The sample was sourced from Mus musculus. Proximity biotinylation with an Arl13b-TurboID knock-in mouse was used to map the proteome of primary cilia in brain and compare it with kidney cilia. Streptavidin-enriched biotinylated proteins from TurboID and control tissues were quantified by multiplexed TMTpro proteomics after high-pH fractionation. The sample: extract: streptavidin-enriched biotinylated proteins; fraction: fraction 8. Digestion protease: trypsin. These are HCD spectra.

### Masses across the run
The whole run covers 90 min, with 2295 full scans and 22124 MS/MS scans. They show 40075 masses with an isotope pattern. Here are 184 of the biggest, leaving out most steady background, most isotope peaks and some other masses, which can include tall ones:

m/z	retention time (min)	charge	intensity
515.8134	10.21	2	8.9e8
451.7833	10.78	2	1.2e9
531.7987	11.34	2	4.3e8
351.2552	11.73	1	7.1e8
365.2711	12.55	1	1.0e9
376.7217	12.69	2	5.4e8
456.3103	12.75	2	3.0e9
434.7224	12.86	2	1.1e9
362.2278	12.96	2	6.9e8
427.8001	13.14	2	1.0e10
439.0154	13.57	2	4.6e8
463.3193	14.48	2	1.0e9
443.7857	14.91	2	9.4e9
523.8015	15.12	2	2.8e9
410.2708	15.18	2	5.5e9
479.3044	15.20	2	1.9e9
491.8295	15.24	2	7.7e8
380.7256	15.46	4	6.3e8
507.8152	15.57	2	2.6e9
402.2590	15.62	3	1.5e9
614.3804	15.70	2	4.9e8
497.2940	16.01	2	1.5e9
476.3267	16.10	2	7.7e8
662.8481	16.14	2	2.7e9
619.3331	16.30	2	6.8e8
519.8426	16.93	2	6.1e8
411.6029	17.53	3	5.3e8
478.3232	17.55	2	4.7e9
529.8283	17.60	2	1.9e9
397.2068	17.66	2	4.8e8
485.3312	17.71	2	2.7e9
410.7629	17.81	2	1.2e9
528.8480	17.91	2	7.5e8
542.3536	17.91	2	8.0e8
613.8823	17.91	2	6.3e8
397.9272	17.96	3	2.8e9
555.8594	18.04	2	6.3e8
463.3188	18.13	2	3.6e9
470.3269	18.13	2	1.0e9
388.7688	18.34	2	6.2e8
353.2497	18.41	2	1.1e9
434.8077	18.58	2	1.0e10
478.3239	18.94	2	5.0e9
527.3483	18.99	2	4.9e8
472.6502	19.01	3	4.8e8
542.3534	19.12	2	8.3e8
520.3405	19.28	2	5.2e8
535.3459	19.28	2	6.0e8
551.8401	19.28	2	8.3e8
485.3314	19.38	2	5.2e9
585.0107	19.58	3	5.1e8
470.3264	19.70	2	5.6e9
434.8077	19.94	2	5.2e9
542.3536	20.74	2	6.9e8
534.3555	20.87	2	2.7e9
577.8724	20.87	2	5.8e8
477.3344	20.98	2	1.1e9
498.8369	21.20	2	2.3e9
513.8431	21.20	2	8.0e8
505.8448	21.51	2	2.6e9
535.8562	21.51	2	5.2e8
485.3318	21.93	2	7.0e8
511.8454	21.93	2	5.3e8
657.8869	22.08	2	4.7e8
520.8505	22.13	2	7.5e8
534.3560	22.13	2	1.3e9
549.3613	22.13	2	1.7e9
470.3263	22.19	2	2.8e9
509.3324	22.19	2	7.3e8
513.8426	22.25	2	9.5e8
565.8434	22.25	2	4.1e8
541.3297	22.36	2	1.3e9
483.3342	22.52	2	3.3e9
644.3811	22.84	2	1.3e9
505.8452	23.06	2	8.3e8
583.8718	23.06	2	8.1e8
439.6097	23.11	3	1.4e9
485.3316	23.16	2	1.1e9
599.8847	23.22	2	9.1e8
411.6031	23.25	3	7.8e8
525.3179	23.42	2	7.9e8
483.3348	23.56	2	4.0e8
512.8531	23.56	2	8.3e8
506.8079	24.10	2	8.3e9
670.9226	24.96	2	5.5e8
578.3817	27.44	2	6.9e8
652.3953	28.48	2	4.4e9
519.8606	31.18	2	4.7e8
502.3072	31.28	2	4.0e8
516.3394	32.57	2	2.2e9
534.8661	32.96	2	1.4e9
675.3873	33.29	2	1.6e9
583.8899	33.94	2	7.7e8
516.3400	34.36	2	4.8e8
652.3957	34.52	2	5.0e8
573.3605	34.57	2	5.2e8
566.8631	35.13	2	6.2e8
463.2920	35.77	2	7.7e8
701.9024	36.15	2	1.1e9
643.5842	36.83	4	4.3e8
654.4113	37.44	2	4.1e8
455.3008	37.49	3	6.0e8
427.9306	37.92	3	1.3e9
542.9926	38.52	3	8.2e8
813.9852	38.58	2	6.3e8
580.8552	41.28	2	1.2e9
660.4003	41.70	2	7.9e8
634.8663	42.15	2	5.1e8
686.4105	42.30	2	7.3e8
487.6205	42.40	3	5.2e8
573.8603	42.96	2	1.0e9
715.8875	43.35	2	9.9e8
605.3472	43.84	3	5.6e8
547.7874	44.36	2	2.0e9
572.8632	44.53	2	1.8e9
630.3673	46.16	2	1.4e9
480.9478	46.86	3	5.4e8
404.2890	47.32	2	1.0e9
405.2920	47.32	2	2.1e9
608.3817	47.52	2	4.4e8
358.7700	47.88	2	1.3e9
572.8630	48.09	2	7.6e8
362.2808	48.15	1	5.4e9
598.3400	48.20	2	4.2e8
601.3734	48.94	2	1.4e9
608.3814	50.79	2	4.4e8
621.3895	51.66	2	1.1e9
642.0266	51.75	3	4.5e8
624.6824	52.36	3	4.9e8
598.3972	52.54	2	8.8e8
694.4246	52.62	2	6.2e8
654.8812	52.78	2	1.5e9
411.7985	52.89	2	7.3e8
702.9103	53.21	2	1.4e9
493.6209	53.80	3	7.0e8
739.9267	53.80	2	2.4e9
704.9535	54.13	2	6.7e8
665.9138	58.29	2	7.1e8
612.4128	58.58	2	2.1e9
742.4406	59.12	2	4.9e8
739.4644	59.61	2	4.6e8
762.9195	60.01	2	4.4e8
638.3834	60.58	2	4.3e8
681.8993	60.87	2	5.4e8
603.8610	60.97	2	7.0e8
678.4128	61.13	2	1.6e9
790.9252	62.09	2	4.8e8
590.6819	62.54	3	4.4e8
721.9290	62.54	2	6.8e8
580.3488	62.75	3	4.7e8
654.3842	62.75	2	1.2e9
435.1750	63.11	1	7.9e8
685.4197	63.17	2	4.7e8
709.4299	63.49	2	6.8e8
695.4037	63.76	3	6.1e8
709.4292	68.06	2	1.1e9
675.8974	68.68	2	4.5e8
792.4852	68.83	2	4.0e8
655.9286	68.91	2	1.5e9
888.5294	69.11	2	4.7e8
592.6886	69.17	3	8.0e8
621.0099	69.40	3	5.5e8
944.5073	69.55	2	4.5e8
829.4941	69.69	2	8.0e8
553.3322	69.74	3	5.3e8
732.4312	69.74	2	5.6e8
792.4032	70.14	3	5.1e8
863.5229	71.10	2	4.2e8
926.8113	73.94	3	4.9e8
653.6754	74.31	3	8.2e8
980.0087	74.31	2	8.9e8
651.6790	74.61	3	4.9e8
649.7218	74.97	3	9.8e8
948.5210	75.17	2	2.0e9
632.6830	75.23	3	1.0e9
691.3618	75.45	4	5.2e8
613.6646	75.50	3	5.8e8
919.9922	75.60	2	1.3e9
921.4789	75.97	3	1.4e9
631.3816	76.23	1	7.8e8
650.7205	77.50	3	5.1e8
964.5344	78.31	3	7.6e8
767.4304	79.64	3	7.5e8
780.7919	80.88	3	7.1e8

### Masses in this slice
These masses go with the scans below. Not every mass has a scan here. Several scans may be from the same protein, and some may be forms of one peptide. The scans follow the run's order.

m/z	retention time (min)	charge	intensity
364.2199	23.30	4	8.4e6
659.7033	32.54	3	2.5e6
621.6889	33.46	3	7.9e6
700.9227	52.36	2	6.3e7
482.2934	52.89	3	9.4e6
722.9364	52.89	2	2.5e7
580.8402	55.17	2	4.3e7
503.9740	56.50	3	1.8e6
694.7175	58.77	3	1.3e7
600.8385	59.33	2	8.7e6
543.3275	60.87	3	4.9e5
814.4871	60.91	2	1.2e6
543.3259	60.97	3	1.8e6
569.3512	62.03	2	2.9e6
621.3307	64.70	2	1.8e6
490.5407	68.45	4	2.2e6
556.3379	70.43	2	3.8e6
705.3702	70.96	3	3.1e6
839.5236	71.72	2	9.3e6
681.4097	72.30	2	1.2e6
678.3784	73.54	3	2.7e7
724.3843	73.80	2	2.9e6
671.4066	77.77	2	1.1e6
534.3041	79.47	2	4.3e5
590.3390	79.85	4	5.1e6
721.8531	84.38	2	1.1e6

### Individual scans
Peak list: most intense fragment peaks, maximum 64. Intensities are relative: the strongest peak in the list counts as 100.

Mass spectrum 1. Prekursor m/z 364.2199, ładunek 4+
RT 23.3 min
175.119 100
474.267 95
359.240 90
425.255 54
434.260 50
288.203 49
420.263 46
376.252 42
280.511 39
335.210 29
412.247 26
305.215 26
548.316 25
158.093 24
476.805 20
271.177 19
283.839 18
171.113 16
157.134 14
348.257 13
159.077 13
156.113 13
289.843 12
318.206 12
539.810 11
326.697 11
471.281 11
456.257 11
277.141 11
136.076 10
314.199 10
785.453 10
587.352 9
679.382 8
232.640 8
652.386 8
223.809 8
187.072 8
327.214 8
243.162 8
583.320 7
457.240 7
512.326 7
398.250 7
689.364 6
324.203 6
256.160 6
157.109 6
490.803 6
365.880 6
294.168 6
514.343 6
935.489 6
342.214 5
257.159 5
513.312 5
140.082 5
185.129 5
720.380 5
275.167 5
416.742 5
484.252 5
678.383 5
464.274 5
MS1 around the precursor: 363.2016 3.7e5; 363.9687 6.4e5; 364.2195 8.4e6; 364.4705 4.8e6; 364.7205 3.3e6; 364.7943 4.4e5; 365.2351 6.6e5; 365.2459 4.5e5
Explained peaks:
| m/z | ion |
|---|---|
| 157.109 | y1-H2O |
| 157.134 | int(AL-CO) |
| 158.093 | y1-NH3 |
| 159.077 | int(DA-CO) |
| 175.119 | y1 |
| 185.129 | int(AL) |
| 187.072 | int(DA) |
| 223.809 | b3+++ |
| 256.160 | b4+++ |
| 257.159 | b2++ |
| 271.177 | y2-NH3 |
| 288.203 | y2 |
| 289.843 | b5+++ |
| 294.168 | int(HR) |
| 305.215 | cleaved tag |
| 326.697 | b3-NH3++ |
| 335.210 | b3++ |
| 342.214 | y3-NH3 |
| 348.257 | a1 |
| 359.240 | y3 |
| 365.880 | b7+++ |
| 376.252 | b1 |
| 425.255 | b5-H2O++ |
| 434.260 | b5++ |
| 456.257 | y4-H2O |
| 457.240 | y4-NH3 |
| 471.281 | y8++ |
| 474.267 | y4 |
| 490.803 | b6++ |
| 513.312 | b2 |
| 539.810 | y9++ |
| 548.316 | b7++ |
| 587.352 | y5 |
| 652.386 | b3-NH3 |
| 785.453 | y7 |
Possible peptides: {"[+304.2071]-AHRPTLDALR": 0.99}

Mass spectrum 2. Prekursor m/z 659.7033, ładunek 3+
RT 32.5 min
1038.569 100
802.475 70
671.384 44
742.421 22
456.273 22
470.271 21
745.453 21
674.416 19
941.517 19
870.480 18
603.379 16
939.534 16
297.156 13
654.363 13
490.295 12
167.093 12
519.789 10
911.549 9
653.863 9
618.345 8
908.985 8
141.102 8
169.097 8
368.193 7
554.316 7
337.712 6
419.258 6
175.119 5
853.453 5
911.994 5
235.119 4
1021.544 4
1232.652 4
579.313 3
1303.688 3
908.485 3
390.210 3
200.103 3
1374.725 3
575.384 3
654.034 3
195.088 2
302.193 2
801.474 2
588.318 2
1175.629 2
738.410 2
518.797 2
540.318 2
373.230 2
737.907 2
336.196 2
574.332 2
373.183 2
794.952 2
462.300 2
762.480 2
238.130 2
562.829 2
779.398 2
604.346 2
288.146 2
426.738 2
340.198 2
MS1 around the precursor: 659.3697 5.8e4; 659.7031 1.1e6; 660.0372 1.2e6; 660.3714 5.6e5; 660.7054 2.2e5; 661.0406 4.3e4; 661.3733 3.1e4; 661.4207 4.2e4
Explained peaks:
| m/z | ion |
|---|---|
| 141.102 | int(PA-CO) |
| 167.093 | int(GH-CO) |
| 169.097 | int(PA) |
| 175.119 | y1 |
| 195.088 | int(GH) |
| 200.103 | int(AQ) |
| 235.119 | int(HP) |
| 297.156 | int(PAQ) |
| 336.196 | y6++ |
| 368.193 | int(PAQA) |
| 373.183 | y3-NH3 |
| 390.210 | y3 |
| 419.258 | b1 |
| 426.738 | y8-H2O++ |
| 462.300 | a2 |
| 470.271 | b7++ |
| 490.295 | b2 |
| 518.797 | b8++ |
| 519.789 | y10++ |
| 554.316 | b9++ |
| 574.332 | y5 |
| 575.384 | a3 |
| 579.313 | y11-H2O++ |
| 588.318 | y11++ |
| 603.379 | b3 |
| 618.345 | b10++ |
| 653.863 | b11++ |
| 654.034 | parent-NH3+++ |
| 654.363 | y6-NH3 |
| 671.384 | y6 |
| 674.416 | b4 |
| 737.907 | b13++ |
| 738.410 | b13++ 13C |
| 742.421 | y7 |
| 745.453 | b5 |
| 802.475 | b6 |
| 853.453 | y8-NH3 |
| 870.480 | y8 |
| 939.534 | b7 |
| 941.517 | y9 |
| 1021.544 | y10-NH3 |
| 1038.569 | y10 |
| 1175.629 | y11 |
| 1232.652 | y12 |
| 1303.688 | y13 |
| 1374.725 | y14 |
Possible peptides: {"[+304.2071]-NALAAGHPAQAPAINTR": 0.99}

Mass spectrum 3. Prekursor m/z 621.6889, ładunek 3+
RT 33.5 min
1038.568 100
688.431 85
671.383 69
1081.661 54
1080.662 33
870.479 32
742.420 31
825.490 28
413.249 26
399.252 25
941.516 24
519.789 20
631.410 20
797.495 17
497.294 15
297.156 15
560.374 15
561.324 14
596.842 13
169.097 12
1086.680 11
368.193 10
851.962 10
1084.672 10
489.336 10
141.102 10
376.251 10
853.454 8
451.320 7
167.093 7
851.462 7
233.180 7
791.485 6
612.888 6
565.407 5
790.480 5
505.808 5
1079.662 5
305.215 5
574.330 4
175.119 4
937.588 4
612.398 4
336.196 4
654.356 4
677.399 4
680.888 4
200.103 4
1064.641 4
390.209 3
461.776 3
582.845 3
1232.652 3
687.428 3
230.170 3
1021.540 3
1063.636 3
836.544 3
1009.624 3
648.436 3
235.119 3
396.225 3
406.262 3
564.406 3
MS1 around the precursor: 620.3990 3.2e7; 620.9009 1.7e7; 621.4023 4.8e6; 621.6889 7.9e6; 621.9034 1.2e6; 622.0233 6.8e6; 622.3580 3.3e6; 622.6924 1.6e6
Against scan 2, this peptide measures about 114.04 Da lighter. The peaks in common include scan 2's y6, y6++, y7, y8, y9, y10, y10++ and y12. Moved by the same mass: scan 2's b2 to 376.251 (b1 here), b3 to 489.336 (b2 here), b4 to 560.374 (b3 here), b5 to 631.410 (b4 here), b6 to 688.431 (b5 here).
Explained peaks:
| m/z | ion |
|---|---|
| 141.102 | int(PA-CO) |
| 169.097 | int(PA) |
| 175.119 | y1 |
| 200.103 | int(AQ) |
| 235.119 | int(HP) |
| 297.156 | int(PAQ) |
| 305.215 | cleaved tag |
| 336.196 | y6++ |
| 368.193 | int(PAQA) |
| 376.251 | b1 |
| 390.209 | y3 |
| 396.225 | int(PAIN) |
| 413.249 | b6++ |
| 461.776 | b7++ |
| 489.336 | b2 |
| 497.294 | b8++ |
| 519.789 | y10++ |
| 560.374 | b3 |
| 561.324 | b9++ |
| 574.330 | y5 |
| 596.842 | b10++ |
| 631.410 | b4 |
| 654.356 | y6-NH3 |
| 671.383 | y6 |
| 680.888 | b12++ |
| 688.431 | b5 |
| 742.420 | y7 |
| 797.495 | a6 |
| 825.490 | b6 |
| 853.454 | y8-NH3 |
| 870.479 | y8 |
| 941.516 | y9 |
| 1021.540 | y10-NH3 |
| 1038.568 | y10 |
| 1232.652 | y12 |
Possible peptides: {"[+304.2071]-ALAAGHPAQAPAINTR": 0.99}

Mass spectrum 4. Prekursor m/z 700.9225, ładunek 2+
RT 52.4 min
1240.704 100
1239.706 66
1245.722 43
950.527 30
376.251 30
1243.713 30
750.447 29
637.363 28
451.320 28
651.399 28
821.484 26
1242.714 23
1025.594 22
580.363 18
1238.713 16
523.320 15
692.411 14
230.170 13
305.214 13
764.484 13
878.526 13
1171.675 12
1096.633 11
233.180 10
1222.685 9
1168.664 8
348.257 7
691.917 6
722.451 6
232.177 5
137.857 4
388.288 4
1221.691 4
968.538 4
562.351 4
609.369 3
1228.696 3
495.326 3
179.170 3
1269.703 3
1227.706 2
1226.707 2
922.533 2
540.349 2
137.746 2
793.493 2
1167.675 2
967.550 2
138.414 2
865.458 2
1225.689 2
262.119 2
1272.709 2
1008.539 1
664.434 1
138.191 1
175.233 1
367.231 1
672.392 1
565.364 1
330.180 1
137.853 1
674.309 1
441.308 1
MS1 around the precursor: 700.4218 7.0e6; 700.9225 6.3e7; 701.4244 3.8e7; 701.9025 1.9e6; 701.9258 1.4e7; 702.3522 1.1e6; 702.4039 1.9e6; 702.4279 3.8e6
Explained peaks:
| m/z | ion |
|---|---|
| 262.119 | int(FN) |
| 305.214 | cleaved tag |
| 348.257 | a1 |
| 376.251 | b1 |
| 451.320 | y1 |
| 495.326 | a2 |
| 523.320 | b2 |
| 562.351 | y2-H2O |
| 580.363 | y2 |
| 609.369 | a3 |
| 637.363 | b3 |
| 651.399 | y3 |
| 691.917 | parent-H2O++ |
| 692.411 | parent-NH3++ |
| 722.451 | a4 |
| 750.447 | b4 |
| 764.484 | y4 |
| 793.493 | a5 |
| 821.484 | b5 |
| 878.526 | y5 |
| 922.533 | a6 |
| 950.527 | b6 |
| 1025.594 | y6 |
Possible peptides: {"[+304.2071]-AFNLAEK[+304.2071]": 0.99}

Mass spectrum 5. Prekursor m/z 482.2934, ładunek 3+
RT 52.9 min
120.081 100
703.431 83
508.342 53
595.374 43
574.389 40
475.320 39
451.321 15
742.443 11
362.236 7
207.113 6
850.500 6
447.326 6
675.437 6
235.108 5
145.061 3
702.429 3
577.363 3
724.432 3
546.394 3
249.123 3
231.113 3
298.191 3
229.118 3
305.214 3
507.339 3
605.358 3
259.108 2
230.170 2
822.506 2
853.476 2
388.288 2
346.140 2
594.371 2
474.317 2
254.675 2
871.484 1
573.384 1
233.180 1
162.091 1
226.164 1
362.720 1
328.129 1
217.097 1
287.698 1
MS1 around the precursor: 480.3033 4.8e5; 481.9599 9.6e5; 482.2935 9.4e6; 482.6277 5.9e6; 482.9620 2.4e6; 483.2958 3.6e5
Explained peaks:
| m/z | ion |
|---|---|
| 120.081 | imm. F |
| 145.061 | int(SG) |
| 207.113 | int(FS-CO) |
| 217.097 | int(FS-H2O) |
| 226.164 | y1++ |
| 229.118 | int(VE) |
| 235.108 | int(FS) |
| 254.675 | y2++ |
| 298.191 | y3++ |
| 305.214 | cleaved tag |
| 362.236 | b1 |
| 362.720 | y4-H2O++ |
| 447.326 | a2 |
| 451.321 | y1 |
| 475.320 | b2 |
| 508.342 | y2 |
| 546.394 | a3 |
| 574.389 | b3 |
| 577.363 | y3-H2O |
| 595.374 | y3 |
| 675.437 | a4 |
| 703.431 | b4 |
| 724.432 | y4-H2O |
| 742.443 | y4 |
| 822.506 | a5 |
| 850.500 | b5 |
| 853.476 | y5-H2O |
| 871.484 | y5 |
Possible peptides: {"[+304.2071]-GIVEFSGK[+304.2071]": 0.99}

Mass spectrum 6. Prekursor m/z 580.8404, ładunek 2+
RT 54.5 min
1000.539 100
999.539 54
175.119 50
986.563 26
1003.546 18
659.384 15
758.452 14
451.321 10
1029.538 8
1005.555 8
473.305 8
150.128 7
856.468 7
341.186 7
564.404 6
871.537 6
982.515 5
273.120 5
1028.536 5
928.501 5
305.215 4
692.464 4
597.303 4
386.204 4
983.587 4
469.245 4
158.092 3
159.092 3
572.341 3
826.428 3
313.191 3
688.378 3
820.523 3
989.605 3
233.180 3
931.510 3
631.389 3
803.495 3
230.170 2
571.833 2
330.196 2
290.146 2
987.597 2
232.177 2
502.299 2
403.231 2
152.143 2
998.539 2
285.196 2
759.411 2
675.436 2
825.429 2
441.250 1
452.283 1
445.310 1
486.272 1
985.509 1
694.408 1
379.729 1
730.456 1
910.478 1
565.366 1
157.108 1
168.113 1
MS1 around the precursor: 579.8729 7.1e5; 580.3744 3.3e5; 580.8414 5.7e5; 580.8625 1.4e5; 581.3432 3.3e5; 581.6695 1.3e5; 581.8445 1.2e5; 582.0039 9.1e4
Explained peaks:
| m/z | ion |
|---|---|
| 157.108 | y1-H2O |
| 158.092 | y1-NH3 |
| 159.092 | imm. W |
| 175.119 | y1 |
| 273.120 | y2-NH3 |
| 290.146 | y2 |
| 305.215 | cleaved tag |
| 386.204 | y3-NH3 |
| 403.231 | y3 |
| 445.310 | a2 |
| 473.305 | b2 |
| 502.299 | y4 |
| 571.833 | parent-H2O++ |
| 631.389 | a3 |
| 659.384 | b3 |
| 688.378 | y5 |
| 730.456 | a4 |
| 758.452 | b4 |
| 759.411 | y6 |
| 871.537 | b5 |
| 986.563 | b6 |
Possible peptides: {"[+304.2071]-PAWVLDR": 0.99}

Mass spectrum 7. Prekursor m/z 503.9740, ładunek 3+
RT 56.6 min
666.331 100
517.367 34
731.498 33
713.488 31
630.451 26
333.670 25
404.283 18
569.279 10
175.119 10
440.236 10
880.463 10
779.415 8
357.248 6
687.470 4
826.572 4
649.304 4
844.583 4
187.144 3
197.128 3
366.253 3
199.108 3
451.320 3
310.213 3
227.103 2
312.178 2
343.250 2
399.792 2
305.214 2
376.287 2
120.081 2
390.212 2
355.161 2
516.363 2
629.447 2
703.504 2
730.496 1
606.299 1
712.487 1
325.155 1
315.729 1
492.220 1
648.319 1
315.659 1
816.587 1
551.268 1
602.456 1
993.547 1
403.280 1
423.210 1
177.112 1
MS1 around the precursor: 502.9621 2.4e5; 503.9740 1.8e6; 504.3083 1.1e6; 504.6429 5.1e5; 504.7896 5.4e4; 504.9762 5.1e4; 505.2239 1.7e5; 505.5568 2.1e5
Explained peaks:
| m/z | ion |
|---|---|
| 175.119 | y1 |
| 199.108 | int(PE-CO) |
| 227.103 | int(PE) |
| 305.214 | cleaved tag |
| 312.178 | y2 |
| 325.155 | y5-NH3++ |
| 333.670 | y5++ |
| 355.161 | int(PEQ) |
| 376.287 | a1 |
| 390.212 | y6++ |
| 404.283 | b1 |
| 423.210 | y3-NH3 |
| 440.236 | y3 |
| 492.220 | int(PEQH) |
| 517.367 | b2 |
| 551.268 | y4-H2O |
| 569.279 | y4 |
| 602.456 | a3 |
| 630.451 | b3 |
| 648.319 | y5-H2O |
| 649.304 | y5-NH3 |
| 666.331 | y5 |
| 703.504 | a4 |
| 713.488 | b4-H2O |
| 731.498 | b4 |
| 779.415 | y6 |
| 816.587 | a5 |
| 826.572 | b5-H2O |
| 844.583 | b5 |
| 880.463 | y7 |
| 993.547 | y8 |
Possible peptides: {"[+304.2071]-VLLTLPEQHR": 0.99}

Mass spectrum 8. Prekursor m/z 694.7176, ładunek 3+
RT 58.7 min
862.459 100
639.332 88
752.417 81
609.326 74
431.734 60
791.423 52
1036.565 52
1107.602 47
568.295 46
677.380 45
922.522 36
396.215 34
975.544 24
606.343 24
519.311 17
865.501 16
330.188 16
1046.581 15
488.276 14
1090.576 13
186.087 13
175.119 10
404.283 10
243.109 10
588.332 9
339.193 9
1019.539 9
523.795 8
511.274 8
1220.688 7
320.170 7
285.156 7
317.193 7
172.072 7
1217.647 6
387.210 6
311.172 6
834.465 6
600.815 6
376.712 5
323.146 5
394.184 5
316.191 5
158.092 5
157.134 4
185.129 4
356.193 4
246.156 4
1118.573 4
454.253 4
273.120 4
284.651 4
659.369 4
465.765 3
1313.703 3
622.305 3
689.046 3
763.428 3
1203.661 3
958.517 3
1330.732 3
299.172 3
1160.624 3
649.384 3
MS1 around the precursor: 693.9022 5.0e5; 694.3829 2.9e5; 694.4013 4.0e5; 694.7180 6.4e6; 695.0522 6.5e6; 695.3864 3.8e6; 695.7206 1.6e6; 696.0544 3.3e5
Explained peaks:
| m/z | ion |
|---|---|
| 157.134 | int(AL-CO) |
| 158.092 | y1-NH3 |
| 172.072 | int(NG) |
| 175.119 | y1 |
| 185.129 | int(AL) |
| 186.087 | int(AN) |
| 243.109 | int(ANG) |
| 246.156 | y2 |
| 273.120 | int(SAN) |
| 284.651 | y6++ |
| 285.156 | int(NGL) |
| 299.172 | int(NAL) |
| 317.193 | y3 |
| 320.170 | y7++ |
| 323.146 | int(AGGH) |
| 356.193 | int(LANG) |
| 376.712 | y8++ |
| 404.283 | b1 |
| 454.253 | y4 |
| 511.274 | y5 |
| 519.311 | b2 |
| 568.295 | y6 |
| 588.332 | b3-H2O |
| 606.343 | b3 |
| 622.305 | y7-NH3 |
| 639.332 | y7 |
| 649.384 | a4 |
| 659.369 | b4-H2O |
| 677.380 | b4 |
| 689.046 | parent-NH3+++ |
| 752.417 | y8 |
| 763.428 | a5 |
| 791.423 | b5 |
| 834.465 | a6 |
| 862.459 | b6 |
| 865.501 | y9 |
| 922.522 | y10 |
| 958.517 | b7-NH3 |
| 975.544 | b7 |
| 1019.539 | y11-NH3 |
| 1036.565 | y11 |
| 1046.581 | b8 |
| 1090.576 | y12-NH3 |
| 1107.602 | y12 |
| 1160.624 | b9 |
| 1203.661 | y13-NH3 |
| 1217.647 | b10 |
| 1220.688 | y13 |
| 1313.703 | b11-NH3 |
| 1330.732 | b11 |
Possible peptides: {"[+304.2071]-VDSANALANGLIAGGHAAR": 0.99}

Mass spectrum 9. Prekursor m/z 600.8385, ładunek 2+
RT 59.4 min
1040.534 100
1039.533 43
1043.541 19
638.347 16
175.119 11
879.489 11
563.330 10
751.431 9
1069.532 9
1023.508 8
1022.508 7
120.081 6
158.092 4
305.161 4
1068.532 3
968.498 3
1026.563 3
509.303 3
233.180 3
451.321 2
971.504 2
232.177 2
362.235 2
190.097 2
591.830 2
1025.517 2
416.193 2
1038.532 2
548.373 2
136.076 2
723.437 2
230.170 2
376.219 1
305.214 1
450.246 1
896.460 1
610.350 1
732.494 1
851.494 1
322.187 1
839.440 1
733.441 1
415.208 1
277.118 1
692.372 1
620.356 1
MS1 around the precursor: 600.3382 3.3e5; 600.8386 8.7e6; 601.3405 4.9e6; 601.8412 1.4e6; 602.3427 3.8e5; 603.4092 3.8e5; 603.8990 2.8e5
Explained peaks:
| m/z | ion |
|---|---|
| 120.081 | imm. F |
| 158.092 | y1-NH3 |
| 175.119 | y1 |
| 305.161 | y2-NH3 |
| 305.214 | cleaved tag |
| 322.187 | y2 |
| 362.235 | b1 |
| 450.246 | y3 |
| 509.303 | b2 |
| 563.330 | y4 |
| 591.830 | parent-H2O++ |
| 610.350 | a3 |
| 638.347 | b3 |
| 692.372 | y5 |
| 723.437 | a4 |
| 751.431 | b4 |
| 839.440 | y6 |
| 851.494 | a5 |
| 879.489 | b5 |
| 1026.563 | b6 |
Possible peptides: {"[+304.2071]-GFELQFR": 0.99}

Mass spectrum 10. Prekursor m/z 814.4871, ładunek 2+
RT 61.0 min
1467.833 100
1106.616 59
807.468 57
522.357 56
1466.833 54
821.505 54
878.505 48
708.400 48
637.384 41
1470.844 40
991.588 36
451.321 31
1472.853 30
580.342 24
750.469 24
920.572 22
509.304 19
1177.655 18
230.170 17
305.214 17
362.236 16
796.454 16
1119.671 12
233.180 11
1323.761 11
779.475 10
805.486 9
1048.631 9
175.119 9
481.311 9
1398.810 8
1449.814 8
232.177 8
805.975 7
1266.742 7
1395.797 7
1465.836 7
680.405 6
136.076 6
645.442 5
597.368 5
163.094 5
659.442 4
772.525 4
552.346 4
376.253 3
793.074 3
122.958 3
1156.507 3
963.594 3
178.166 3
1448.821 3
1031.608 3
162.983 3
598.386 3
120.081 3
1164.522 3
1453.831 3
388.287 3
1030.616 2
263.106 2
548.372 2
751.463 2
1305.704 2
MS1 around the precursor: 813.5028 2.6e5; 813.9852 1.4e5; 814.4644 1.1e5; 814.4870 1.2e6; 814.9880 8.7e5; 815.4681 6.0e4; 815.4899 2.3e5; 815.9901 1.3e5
Explained peaks:
| m/z | ion |
|---|---|
| 120.081 | imm. F |
| 305.214 | cleaved tag |
| 362.236 | b1 |
| 451.321 | y1 |
| 481.311 | a2 |
| 509.304 | b2 |
| 522.357 | y2 |
| 552.346 | a3 |
| 580.342 | b3 |
| 637.384 | y3 |
| 680.405 | a4 |
| 708.400 | b4 |
| 750.469 | y4 |
| 779.475 | a5 |
| 805.486 | parent-H2O++ |
| 805.975 | parent-NH3++ |
| 807.468 | b5 |
| 821.505 | y5 |
| 878.505 | b6 |
| 920.572 | y6 |
| 963.594 | a7 |
| 991.588 | b7 |
| 1030.616 | y7-H2O |
| 1031.608 | y7-NH3 |
| 1048.631 | y7 |
| 1106.616 | b8 |
| 1119.671 | y8 |
| 1177.655 | b9 |
| 1266.742 | y9 |
Possible peptides: {"[+304.2071]-GFAQVAIDAK[+304.2071]": 0.99}

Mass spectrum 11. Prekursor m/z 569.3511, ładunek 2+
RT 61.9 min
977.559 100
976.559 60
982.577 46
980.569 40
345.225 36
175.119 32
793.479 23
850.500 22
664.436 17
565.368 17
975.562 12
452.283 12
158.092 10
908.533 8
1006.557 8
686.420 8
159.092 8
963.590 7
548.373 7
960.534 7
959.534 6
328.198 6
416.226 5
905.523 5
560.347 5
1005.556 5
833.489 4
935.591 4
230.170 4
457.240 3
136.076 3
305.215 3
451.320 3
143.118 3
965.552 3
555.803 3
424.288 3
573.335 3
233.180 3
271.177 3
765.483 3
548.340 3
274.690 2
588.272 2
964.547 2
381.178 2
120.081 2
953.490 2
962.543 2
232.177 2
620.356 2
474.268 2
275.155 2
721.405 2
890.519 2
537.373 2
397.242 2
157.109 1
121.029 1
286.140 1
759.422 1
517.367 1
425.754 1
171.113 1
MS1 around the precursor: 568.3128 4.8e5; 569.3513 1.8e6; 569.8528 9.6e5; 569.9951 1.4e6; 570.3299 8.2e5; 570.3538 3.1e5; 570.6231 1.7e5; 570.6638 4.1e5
Explained peaks:
| m/z | ion |
|---|---|
| 120.081 | imm. F |
| 157.109 | y1-H2O |
| 158.092 | y1-NH3 |
| 175.119 | y1 |
| 271.177 | y2-NH3 |
| 286.140 | int(VEG) |
| 305.215 | cleaved tag |
| 328.198 | y3-NH3 |
| 345.225 | y3 |
| 424.288 | a1 |
| 452.283 | b1 |
| 457.240 | y4-NH3 |
| 474.268 | y4 |
| 537.373 | a2 |
| 560.347 | parent-H2O++ |
| 565.368 | b2 |
| 573.335 | y5 |
| 664.436 | b3 |
| 686.420 | y6 |
| 765.483 | a4 |
| 793.479 | b4 |
| 850.500 | b5 |
| 935.591 | a6 |
| 963.590 | b6 |
Possible peptides: {"[+304.2071]-FIVEGLR": 0.99}

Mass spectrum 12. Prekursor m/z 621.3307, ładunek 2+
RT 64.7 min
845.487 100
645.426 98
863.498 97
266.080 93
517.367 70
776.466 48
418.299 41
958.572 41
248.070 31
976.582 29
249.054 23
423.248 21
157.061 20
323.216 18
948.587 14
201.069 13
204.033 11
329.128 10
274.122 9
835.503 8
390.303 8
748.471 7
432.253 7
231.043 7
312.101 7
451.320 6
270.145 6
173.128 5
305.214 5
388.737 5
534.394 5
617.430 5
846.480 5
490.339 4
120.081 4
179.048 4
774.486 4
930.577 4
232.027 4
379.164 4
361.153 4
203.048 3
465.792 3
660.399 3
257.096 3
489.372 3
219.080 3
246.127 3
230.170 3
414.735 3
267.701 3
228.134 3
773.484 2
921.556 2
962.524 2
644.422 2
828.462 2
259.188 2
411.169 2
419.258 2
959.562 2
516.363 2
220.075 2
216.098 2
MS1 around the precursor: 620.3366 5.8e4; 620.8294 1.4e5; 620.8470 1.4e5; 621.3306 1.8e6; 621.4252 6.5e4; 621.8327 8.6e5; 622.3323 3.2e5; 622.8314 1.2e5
Explained peaks:
| m/z | ion |
|---|---|
| 201.069 | int(MS-H2O) |
| 219.080 | int(MS) |
| 228.134 | int(VQ) |
| 246.127 | int(IC[+57.0215]-CO) |
| 248.070 | y2-H2O |
| 266.080 | y2 |
| 274.122 | int(IC[+57.0215]) |
| 305.214 | cleaved tag |
| 361.153 | y3-H2O |
| 379.164 | y3 |
| 390.303 | a1 |
| 418.299 | b1 |
| 489.372 | a2 |
| 517.367 | b2 |
| 617.430 | a3 |
| 645.426 | b3 |
| 748.471 | a4 |
| 776.466 | b4 |
| 835.503 | a5 |
| 845.487 | b5-H2O |
| 863.498 | b5 |
| 948.587 | a6 |
| 958.572 | b6-H2O |
| 959.562 | b6-NH3 |
| 976.582 | b6 |
Possible peptides: {"[+304.2071]-LVQMSIC[+57.0215]S": 0.99}

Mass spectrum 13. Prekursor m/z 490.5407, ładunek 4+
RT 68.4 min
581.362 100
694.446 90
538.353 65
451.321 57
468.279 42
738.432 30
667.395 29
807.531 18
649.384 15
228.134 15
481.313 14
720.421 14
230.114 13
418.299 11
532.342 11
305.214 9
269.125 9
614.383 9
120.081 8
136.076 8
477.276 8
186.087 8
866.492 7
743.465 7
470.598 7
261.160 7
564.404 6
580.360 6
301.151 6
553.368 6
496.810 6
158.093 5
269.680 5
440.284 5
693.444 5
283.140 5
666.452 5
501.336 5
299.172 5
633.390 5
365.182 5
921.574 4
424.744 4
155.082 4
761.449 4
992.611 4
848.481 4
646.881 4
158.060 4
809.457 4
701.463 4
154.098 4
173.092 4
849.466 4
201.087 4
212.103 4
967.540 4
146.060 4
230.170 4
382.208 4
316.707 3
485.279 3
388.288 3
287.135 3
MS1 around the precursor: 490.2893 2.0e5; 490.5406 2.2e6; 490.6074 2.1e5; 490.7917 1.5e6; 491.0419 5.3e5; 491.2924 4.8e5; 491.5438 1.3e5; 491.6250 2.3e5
Explained peaks:
| m/z | ion |
|---|---|
| 136.076 | imm. Y |
| 155.082 | int(AT-H2O) |
| 158.093 | int(NA-CO) |
| 173.092 | int(AT) |
| 186.087 | int(NA) |
| 201.087 | int(AE) |
| 212.103 | int(TQ-H2O) |
| 228.134 | int(LN) |
| 230.114 | int(TQ) |
| 269.125 | int(NAT-H2O) |
| 269.680 | y2++ |
| 283.140 | int(ATQ-H2O) |
| 287.135 | int(NAT) |
| 299.172 | int(LNA) |
| 301.151 | int(ATQ) |
| 305.214 | cleaved tag |
| 424.744 | y5-H2O++ |
| 440.284 | a1 |
| 451.321 | y1 |
| 468.279 | b1 |
| 538.353 | y2 |
| 553.368 | a2 |
| 581.362 | b2 |
| 649.384 | y3-H2O |
| 666.452 | a3 |
| 667.395 | y3 |
| 694.446 | b3 |
| 720.421 | y4-H2O |
| 738.432 | y4 |
| 807.531 | b4 |
| 848.481 | y5-H2O |
| 849.466 | y5-NH3 |
| 866.492 | y5 |
| 921.574 | b5 |
| 967.540 | y6 |
| 992.611 | b6 |
Possible peptides: {"[+304.2071]-YLILNATQAESK[+304.2071]": 0.99}

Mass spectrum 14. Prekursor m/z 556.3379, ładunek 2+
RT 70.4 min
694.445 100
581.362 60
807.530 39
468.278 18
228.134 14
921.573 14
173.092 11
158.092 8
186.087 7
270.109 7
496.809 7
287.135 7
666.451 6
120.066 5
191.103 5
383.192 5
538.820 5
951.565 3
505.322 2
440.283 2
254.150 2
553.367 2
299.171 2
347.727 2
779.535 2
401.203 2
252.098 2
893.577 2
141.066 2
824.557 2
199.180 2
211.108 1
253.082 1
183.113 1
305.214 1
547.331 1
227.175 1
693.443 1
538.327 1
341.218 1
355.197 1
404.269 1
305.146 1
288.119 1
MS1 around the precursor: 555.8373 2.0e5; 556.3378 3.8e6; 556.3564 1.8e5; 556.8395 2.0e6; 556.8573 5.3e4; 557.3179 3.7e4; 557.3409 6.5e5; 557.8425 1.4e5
Compared with scan 13, the neutral mass is about 847.47 Da lighter. Recurring here: scan 13's b1, b2, b3, b4 and b5. Moved by the same mass: that scan's y6 to 120.066 (y1 here).
Explained peaks:
| m/z | ion |
|---|---|
| 120.066 | y1 |
| 158.092 | int(NA-CO) |
| 173.092 | y2-H2O |
| 186.087 | int(NA) |
| 191.103 | y2 |
| 199.180 | int(LI-CO) |
| 227.175 | int(LI) |
| 228.134 | int(LN) |
| 287.135 | y3-H2O |
| 288.119 | y3-NH3 |
| 299.171 | int(LNA) |
| 305.146 | y3 |
| 305.214 | cleaved tag |
| 341.218 | int(ILN) |
| 401.203 | y4-NH3 |
| 440.283 | a1 |
| 468.278 | b1 |
| 547.331 | parent-H2O++ |
| 553.367 | a2 |
| 581.362 | b2 |
| 666.451 | a3 |
| 694.445 | b3 |
| 779.535 | a4 |
| 807.530 | b4 |
| 893.577 | a5 |
| 921.573 | b5 |
Possible peptides: {"[+304.2071]-YLILNAT": 0.99}

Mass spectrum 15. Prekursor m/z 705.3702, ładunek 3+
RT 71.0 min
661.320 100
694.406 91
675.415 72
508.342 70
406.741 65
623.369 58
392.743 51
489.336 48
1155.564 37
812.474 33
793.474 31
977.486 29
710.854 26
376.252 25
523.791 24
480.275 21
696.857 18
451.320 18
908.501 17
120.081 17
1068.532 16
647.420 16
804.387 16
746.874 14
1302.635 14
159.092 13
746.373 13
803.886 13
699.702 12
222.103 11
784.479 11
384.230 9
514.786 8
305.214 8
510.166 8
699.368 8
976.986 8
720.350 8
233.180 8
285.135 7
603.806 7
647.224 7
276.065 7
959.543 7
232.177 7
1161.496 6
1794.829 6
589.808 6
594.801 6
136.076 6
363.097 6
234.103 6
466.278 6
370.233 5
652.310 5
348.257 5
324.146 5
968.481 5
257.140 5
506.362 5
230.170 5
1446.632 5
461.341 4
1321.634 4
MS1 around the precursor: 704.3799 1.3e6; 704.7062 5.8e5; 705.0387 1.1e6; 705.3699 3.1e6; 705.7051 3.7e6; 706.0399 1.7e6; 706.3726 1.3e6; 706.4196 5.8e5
Explained peaks:
| m/z | ion |
|---|---|
| 120.081 | imm. F |
| 159.092 | imm. W |
| 257.140 | int(HF-CO) |
| 276.065 | int(C[+57.0215]D) |
| 285.135 | int(HF) |
| 305.214 | cleaved tag |
| 324.146 | int(WH) |
| 348.257 | a1 |
| 363.097 | int(SC[+57.0215]D) |
| 376.252 | b1 |
| 406.741 | b4++ |
| 451.320 | y1 |
| 461.341 | a2 |
| 480.275 | b5++ |
| 489.336 | b2 |
| 508.342 | y2 |
| 510.166 | int(FSC[+57.0215]D) |
| 514.786 | b6-H2O++ |
| 523.791 | b6++ |
| 594.801 | b7-H2O++ |
| 603.806 | b7++ |
| 623.369 | y3 |
| 647.420 | a3 |
| 652.310 | b8-H2O++ |
| 661.320 | b8++ |
| 675.415 | b3 |
| 694.406 | y4 |
| 699.368 | parent-H2O+++ |
| 699.702 | parent-NH3+++ |
| 710.854 | b9++ |
| 720.350 | y10++ |
| 746.373 | b10++ |
| 746.874 | b10++ 13C |
| 784.479 | a4 |
| 793.474 | y5 |
| 803.886 | b11++ |
| 804.387 | y11-H2O++ |
| 812.474 | b4 |
| 908.501 | y6 |
| 959.543 | b5 |
| 1068.532 | y7 |
| 1155.564 | y8 |
| 1302.635 | y9 |
| 1321.634 | b8 |
Possible peptides: {"[+304.2071]-ALWHFSC[+57.0215]DVADGK[+304.2071]": 0.99}

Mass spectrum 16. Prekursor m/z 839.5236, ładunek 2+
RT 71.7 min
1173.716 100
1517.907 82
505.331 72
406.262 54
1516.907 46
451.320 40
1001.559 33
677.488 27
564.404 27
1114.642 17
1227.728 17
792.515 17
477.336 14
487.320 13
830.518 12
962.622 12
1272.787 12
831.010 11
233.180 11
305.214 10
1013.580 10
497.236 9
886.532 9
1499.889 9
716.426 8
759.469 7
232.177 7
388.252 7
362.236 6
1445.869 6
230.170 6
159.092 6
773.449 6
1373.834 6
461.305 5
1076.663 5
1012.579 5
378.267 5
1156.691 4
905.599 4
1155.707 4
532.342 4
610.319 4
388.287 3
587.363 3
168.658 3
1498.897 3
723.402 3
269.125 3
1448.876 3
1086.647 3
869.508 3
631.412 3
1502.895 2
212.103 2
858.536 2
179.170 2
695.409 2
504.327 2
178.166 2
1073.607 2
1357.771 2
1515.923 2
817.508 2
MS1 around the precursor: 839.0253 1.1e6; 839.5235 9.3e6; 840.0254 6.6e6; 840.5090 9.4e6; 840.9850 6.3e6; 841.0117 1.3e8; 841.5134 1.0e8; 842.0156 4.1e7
Explained peaks:
| m/z | ion |
|---|---|
| 212.103 | int(PN) |
| 269.125 | int(PNG) |
| 305.214 | cleaved tag |
| 378.267 | a1 |
| 406.262 | b1 |
| 451.320 | y1 |
| 477.336 | a2 |
| 487.320 | b2-H2O |
| 497.236 | int(PNGLD) |
| 505.331 | b2 |
| 564.404 | y2 |
| 587.363 | y8++ |
| 610.319 | int(PNGLDI) |
| 677.488 | y3 |
| 716.426 | b4 |
| 773.449 | b5 |
| 792.515 | y4 |
| 830.518 | parent-H2O++ |
| 831.010 | parent-NH3++ |
| 858.536 | a6 |
| 869.508 | b6-NH3 |
| 886.532 | b6 |
| 905.599 | y5 |
| 962.622 | y6 |
| 1001.559 | b7 |
| 1076.663 | y7 |
| 1086.647 | a8 |
| 1114.642 | b8 |
| 1155.707 | y8-H2O |
| 1156.691 | y8-NH3 |
| 1173.716 | y8 |
| 1227.728 | b9 |
| 1272.787 | y9 |
Possible peptides: {"[+304.2071]-TVPNGLDILK[+304.2071]": 0.99}

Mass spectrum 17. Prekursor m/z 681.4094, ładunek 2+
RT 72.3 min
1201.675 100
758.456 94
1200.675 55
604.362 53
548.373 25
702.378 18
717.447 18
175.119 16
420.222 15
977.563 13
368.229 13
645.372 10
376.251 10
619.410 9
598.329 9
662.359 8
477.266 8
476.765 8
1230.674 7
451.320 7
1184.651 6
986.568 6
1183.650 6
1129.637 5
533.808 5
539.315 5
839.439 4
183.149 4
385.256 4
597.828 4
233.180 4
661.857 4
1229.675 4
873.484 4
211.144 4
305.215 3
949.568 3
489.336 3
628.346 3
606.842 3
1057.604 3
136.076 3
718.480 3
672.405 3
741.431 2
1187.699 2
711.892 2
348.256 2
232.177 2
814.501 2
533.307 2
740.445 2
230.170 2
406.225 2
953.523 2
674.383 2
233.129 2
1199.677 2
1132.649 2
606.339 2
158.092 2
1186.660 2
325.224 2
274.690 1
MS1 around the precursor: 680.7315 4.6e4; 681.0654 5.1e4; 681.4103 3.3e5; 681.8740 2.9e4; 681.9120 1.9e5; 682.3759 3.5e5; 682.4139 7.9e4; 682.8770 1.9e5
Explained peaks:
| m/z | ion |
|---|---|
| 136.076 | imm. Y |
| 158.092 | y1-NH3 |
| 175.119 | y1 |
| 183.149 | int(LP-CO) |
| 211.144 | int(LP) |
| 305.215 | cleaved tag |
| 348.256 | a1 |
| 368.229 | y3-NH3 |
| 376.251 | b1 |
| 385.256 | y3 |
| 489.336 | b2 |
| 604.362 | b3 |
| 628.346 | y5-NH3 |
| 645.372 | y5 |
| 672.405 | parent-H2O++ |
| 717.447 | b4 |
| 741.431 | y6-NH3 |
| 758.456 | y6 |
| 814.501 | b5 |
| 873.484 | y7 |
| 949.568 | a6 |
| 977.563 | b6 |
| 986.568 | y8 |
| 1187.699 | b8 |
Possible peptides: {"[+304.2071]-ALDLPYPLR": 0.99}

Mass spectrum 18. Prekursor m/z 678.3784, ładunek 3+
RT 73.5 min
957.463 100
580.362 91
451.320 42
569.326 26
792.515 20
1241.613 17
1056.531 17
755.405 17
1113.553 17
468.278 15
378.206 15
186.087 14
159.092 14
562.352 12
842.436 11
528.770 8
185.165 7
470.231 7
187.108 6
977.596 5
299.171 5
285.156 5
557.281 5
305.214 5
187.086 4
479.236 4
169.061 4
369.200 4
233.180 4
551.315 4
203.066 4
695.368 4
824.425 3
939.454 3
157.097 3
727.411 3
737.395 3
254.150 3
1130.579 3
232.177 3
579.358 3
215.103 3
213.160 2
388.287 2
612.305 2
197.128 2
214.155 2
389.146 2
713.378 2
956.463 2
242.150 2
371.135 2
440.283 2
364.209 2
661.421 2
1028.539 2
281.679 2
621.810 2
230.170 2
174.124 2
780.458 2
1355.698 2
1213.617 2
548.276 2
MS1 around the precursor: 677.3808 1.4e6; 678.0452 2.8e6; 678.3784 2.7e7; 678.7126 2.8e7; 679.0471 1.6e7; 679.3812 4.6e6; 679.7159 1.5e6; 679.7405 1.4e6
Explained peaks:
| m/z | ion |
|---|---|
| 157.097 | int(VG) |
| 159.092 | imm. W |
| 185.165 | int(LV-CO) |
| 186.087 | int(GQ) |
| 187.108 | int(DV-CO) |
| 203.066 | int(SD) |
| 213.160 | int(LV) |
| 214.155 | int(QL-CO) |
| 215.103 | int(DV) |
| 242.150 | int(QL) |
| 281.679 | y2-H2O++ |
| 285.156 | int(VGQ) |
| 299.171 | int(GQL) |
| 305.214 | cleaved tag |
| 371.135 | int(WSD-H2O) |
| 389.146 | int(WSD) |
| 440.283 | a1 |
| 451.320 | y1 |
| 468.278 | b1 |
| 551.315 | b2-H2O |
| 562.352 | y2-H2O |
| 569.326 | b2 |
| 580.362 | y2 |
| 661.421 | y3-H2O |
| 727.411 | a3 |
| 737.395 | b3-H2O |
| 755.405 | b3 |
| 792.515 | y4 |
| 824.425 | b4-H2O |
| 842.436 | b4 |
| 939.454 | b5-H2O |
| 957.463 | b5 |
| 977.596 | y6 |
| 1028.539 | a6 |
| 1056.531 | b6 |
| 1113.553 | b7 |
| 1213.617 | a8 |
| 1241.613 | b8 |
Possible peptides: {"[+304.2071]-YTWSDVGQLVEK[+304.2071]": 0.99}

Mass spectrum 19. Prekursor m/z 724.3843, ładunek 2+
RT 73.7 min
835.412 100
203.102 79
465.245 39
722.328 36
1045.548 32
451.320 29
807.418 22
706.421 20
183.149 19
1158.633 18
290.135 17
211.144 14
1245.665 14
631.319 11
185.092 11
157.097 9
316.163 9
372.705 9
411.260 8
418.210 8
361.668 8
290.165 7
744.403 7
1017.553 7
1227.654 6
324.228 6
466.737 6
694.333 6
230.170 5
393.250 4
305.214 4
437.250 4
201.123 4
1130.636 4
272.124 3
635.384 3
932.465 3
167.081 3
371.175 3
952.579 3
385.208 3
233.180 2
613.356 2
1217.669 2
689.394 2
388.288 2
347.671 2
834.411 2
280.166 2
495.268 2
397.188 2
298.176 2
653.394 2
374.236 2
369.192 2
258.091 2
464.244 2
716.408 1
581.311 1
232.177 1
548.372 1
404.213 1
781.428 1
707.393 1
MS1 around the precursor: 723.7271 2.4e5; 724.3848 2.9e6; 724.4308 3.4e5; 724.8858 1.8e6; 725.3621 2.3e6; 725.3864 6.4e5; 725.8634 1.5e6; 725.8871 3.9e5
Explained peaks:
| m/z | ion |
|---|---|
| 183.149 | int(LP-CO) |
| 185.092 | y2-H2O |
| 201.123 | int(LS) |
| 203.102 | y2 |
| 211.144 | int(LP) |
| 258.091 | int(PC[+57.0215]) |
| 272.124 | y3-H2O |
| 280.166 | int(LSP-H2O) |
| 290.135 | y3 |
| 298.176 | int(LSP) |
| 305.214 | cleaved tag |
| 324.228 | int(LPL) |
| 371.175 | int(PC[+57.0215]L) |
| 385.208 | y4-H2O |
| 411.260 | int(PLLS) |
| 437.250 | a1 |
| 465.245 | b1 |
| 581.311 | int(PC[+57.0215]LPL) |
| 613.356 | y6 |
| 694.333 | a3 |
| 722.328 | b3 |
| 807.418 | a4 |
| 835.412 | b4 |
| 932.465 | b5 |
| 1017.553 | a6 |
| 1045.548 | b6 |
| 1130.636 | a7 |
| 1158.633 | b7 |
| 1217.669 | a8 |
| 1227.654 | b8-H2O |
| 1245.665 | b8 |
Possible peptides: {"[+304.2071]-C[+57.0215]PC[+57.0215]LPLLSPS": 0.99}

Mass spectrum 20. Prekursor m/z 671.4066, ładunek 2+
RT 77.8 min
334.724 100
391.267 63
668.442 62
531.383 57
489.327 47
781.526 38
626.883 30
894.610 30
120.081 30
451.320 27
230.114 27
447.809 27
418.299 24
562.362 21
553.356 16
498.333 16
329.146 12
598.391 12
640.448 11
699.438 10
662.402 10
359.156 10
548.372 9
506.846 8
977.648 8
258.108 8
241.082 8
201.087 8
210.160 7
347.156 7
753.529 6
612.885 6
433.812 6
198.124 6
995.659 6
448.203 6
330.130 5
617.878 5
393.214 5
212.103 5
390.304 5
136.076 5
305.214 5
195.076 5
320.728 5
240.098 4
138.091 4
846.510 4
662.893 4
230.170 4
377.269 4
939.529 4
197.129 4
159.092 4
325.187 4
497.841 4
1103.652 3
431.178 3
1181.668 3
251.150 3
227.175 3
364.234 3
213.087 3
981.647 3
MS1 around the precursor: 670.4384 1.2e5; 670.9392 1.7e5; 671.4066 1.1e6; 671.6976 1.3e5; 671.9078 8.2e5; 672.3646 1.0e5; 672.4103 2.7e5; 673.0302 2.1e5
Explained peaks:
| m/z | ion |
|---|---|
| 201.087 | y2-H2O |
| 212.103 | int(TQ-H2O) |
| 227.175 | int(LL) |
| 230.114 | int(TQ) |
| 240.098 | int(QE-H2O) |
| 251.150 | int(LH) |
| 258.108 | int(QE) |
| 305.214 | cleaved tag |
| 329.146 | y3-H2O |
| 330.130 | y3-NH3 |
| 347.156 | y3 |
| 359.156 | int(TQE) |
| 364.234 | int(LHL) |
| 390.304 | a1 |
| 391.267 | b4++ |
| 418.299 | b1 |
| 431.178 | y4-NH3 |
| 447.809 | b5++ |
| 448.203 | y4 |
| 489.327 | b6-H2O++ |
| 498.333 | b6++ |
| 531.383 | b2 |
| 553.356 | b7-H2O++ |
| 562.362 | b7++ |
| 617.878 | b8-H2O++ |
| 626.883 | b8++ |
| 640.448 | a3 |
| 662.402 | parent-H2O++ |
| 662.893 | parent-NH3++ |
| 668.442 | b3 |
| 753.529 | a4 |
| 781.526 | b4 |
| 894.610 | b5 |
| 977.648 | b6-H2O |
| 995.659 | b6 |
Possible peptides: {"[+304.2071]-ILHLLTQEA": 0.99}

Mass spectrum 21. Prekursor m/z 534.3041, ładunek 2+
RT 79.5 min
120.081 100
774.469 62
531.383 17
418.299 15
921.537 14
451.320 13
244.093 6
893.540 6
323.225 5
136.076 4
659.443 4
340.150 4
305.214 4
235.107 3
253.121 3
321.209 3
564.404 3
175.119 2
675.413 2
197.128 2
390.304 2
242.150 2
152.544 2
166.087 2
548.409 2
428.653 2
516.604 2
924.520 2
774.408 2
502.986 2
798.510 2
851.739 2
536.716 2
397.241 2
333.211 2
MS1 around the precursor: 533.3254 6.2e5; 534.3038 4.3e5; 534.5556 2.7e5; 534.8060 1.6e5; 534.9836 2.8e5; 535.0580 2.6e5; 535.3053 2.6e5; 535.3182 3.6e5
Explained peaks: none
Possible peptides: unassigned

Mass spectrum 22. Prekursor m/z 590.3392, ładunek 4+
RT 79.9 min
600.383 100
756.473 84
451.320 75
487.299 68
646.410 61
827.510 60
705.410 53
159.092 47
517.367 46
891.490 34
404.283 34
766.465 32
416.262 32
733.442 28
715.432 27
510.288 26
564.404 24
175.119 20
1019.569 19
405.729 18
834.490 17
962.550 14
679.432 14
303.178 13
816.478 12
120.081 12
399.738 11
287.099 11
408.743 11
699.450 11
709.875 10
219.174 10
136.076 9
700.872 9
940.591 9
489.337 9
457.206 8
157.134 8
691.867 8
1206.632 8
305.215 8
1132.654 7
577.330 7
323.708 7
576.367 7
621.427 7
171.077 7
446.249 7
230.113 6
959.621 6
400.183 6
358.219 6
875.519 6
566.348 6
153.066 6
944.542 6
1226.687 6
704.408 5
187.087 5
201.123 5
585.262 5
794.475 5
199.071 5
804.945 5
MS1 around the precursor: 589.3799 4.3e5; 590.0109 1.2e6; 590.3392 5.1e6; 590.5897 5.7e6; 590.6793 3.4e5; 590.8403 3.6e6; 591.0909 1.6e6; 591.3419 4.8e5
Explained peaks:
| m/z | ion |
|---|---|
| 175.119 | y1 |
| 230.113 | int(TQ) |
| 287.099 | int(GND) |
| 303.178 | y2 |
| 305.215 | cleaved tag |
| 400.183 | int(LGND) |
| 404.283 | b1 |
| 416.262 | y3 |
| 487.299 | y4 |
| 517.367 | b2 |
| 600.383 | y5 |
| 646.410 | b3 |
| 699.450 | y6 |
| 715.432 | b4-H2O |
| 733.442 | b4 |
| 756.473 | y7 |
| 804.945 | y16-NH3++ |
| 816.478 | b5-H2O |
| 827.510 | y8 |
| 834.490 | b5 |
| 940.591 | y9 |
| 944.542 | b6-H2O |
| 962.550 | b6 |
| 1019.569 | b7 |
| 1132.654 | b8 |
| 1226.687 | y12 |
Possible peptides: {"[+304.2071]-VIESTQGLGNDLAGVLALQR": 0.99}

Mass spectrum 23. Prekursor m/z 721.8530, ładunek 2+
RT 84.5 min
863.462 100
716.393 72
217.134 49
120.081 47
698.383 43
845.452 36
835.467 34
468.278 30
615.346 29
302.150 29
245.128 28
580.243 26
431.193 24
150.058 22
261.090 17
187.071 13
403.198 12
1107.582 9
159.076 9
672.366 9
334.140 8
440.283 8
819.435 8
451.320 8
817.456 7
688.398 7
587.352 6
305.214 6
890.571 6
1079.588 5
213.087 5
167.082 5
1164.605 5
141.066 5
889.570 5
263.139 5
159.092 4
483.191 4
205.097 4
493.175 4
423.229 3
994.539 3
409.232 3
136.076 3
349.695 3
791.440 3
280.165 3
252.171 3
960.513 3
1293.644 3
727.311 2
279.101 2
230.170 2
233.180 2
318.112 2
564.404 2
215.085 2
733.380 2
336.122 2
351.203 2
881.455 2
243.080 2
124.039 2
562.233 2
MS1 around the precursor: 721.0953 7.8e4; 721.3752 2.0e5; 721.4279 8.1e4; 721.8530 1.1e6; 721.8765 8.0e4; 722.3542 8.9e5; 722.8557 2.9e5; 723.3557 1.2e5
Explained peaks:
| m/z | ion |
|---|---|
| 120.081 | imm. F |
| 136.076 | imm. Y |
| 150.058 | y1 |
| 159.076 | int(GE-CO) |
| 187.071 | int(GE) |
| 205.097 | int(FG) |
| 217.134 | int(FP-CO) |
| 245.128 | int(FP) |
| 261.090 | y2-H2O |
| 279.101 | y2 |
| 302.150 | int(PFG) |
| 305.214 | cleaved tag |
| 318.112 | y3-H2O |
| 334.140 | int(FGE) |
| 336.122 | y3 |
| 431.193 | int(PFGE) |
| 440.283 | a1 |
| 468.278 | b1 |
| 483.191 | y4 |
| 562.233 | y5-H2O |
| 580.243 | y5 |
| 587.352 | a2 |
| 615.346 | b2 |
| 688.398 | a3 |
| 698.383 | b3-H2O |
| 716.393 | b3 |
| 727.311 | y6 |
| 835.467 | a4 |
| 845.452 | b4-H2O |
| 863.462 | b4 |
| 960.513 | b5 |
| 1079.588 | a6 |
| 1107.582 | b6 |
| 1164.605 | b7 |
| 1293.644 | b8 |
Possible peptides: {"[+304.2071]-YFTFPFGEM": 0.99}

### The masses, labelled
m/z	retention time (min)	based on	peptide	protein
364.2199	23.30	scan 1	[+304.2071]-AHRPTLDALR	Sptbn2
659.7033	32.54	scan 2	[+304.2071]-NALAAGHPAQAPAINTR	Sptbn2
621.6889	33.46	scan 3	[+304.2071]-ALAAGHPAQAPAINTR	Sptbn2
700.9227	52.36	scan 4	[+304.2071]-AFNLAEK[+304.2071]	Sptbn2
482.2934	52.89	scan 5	[+304.2071]-GIVEFSGK[+304.2071]	Nono
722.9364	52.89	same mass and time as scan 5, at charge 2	[+304.2071]-GIVEFSGK[+304.2071]	Nono
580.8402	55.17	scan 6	[+304.2071]-PAWVLDR	Agl
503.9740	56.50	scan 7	[+304.2071]-VLLTLPEQHR	Zfyve26
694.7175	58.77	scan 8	[+304.2071]-VDSANALANGLIAGGHAAR	Sptbn2
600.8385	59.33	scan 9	[+304.2071]-GFELQFR	Agl
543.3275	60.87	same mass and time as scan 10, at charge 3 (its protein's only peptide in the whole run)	[+304.2071]-GFAQVAIDAK[+304.2071]	Tmem68 (rests on one peptide)
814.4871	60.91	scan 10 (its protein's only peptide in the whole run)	[+304.2071]-GFAQVAIDAK[+304.2071]	Tmem68 (rests on one peptide)
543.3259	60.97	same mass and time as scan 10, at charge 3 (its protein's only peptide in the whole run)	[+304.2071]-GFAQVAIDAK[+304.2071]	Tmem68 (rests on one peptide)
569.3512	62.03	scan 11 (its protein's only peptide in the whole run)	[+304.2071]-FIVEGLR	Strada (rests on one peptide)
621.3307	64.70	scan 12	[+304.2071]-LVQMSIC[+57.0215]S	Bpnt1
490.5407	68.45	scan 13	[+304.2071]-YLILNATQAESK[+304.2071]	Ywhab
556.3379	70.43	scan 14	[+304.2071]-YLILNAT	Ywhab
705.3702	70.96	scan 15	[+304.2071]-ALWHFSC[+57.0215]DVADGK[+304.2071]	Agl
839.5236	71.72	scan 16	[+304.2071]-TVPNGLDILK[+304.2071]	Agl
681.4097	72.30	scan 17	[+304.2071]-ALDLPYPLR	Zfyve26
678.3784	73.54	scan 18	[+304.2071]-YTWSDVGQLVEK[+304.2071]	Agl
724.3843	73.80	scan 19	[+304.2071]-C[+57.0215]PC[+57.0215]LPLLSPS	Agl
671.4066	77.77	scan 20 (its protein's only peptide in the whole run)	[+304.2071]-ILHLLTQEA	Aldh18a1 (rests on one peptide)
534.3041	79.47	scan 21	unknown	-
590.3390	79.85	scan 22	[+304.2071]-VIESTQGLGNDLAGVLALQR	Sptbn2
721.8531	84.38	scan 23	[+304.2071]-YFTFPFGEM	Agl

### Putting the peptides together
- Scans 1, 2, 3, 4, 8 and 22: 6 peptides of Spectrin beta chain (Sptbn2, Q68FG2). These scans cover residues 240-246, 798-807, 980-999, 1023-1039 and 1751-1769 of its 2388 residues.
- Scans 6, 9, 15, 16, 18, 19 and 23: 7 peptides of Glycogen debranching enzyme (Agl, F8VPN4). These scans cover residues 28-34, 192-203, 246-265, 429-437, 1053-1062 and 1167-1176 of its 1532 residues.
- Scans 7 and 17: 2 peptides of Zinc finger FYVE domain-containing protein 26 (Zfyve26, Q5DU37). These scans cover residues 1649-1658 and 1718-1726 of its 2529 residues.
- Scans 13 and 14: 2 peptides of 14-3-3 protein beta/alpha (Ywhab, Q9CQV8). These scans cover residues 106-117 of its 246 residues.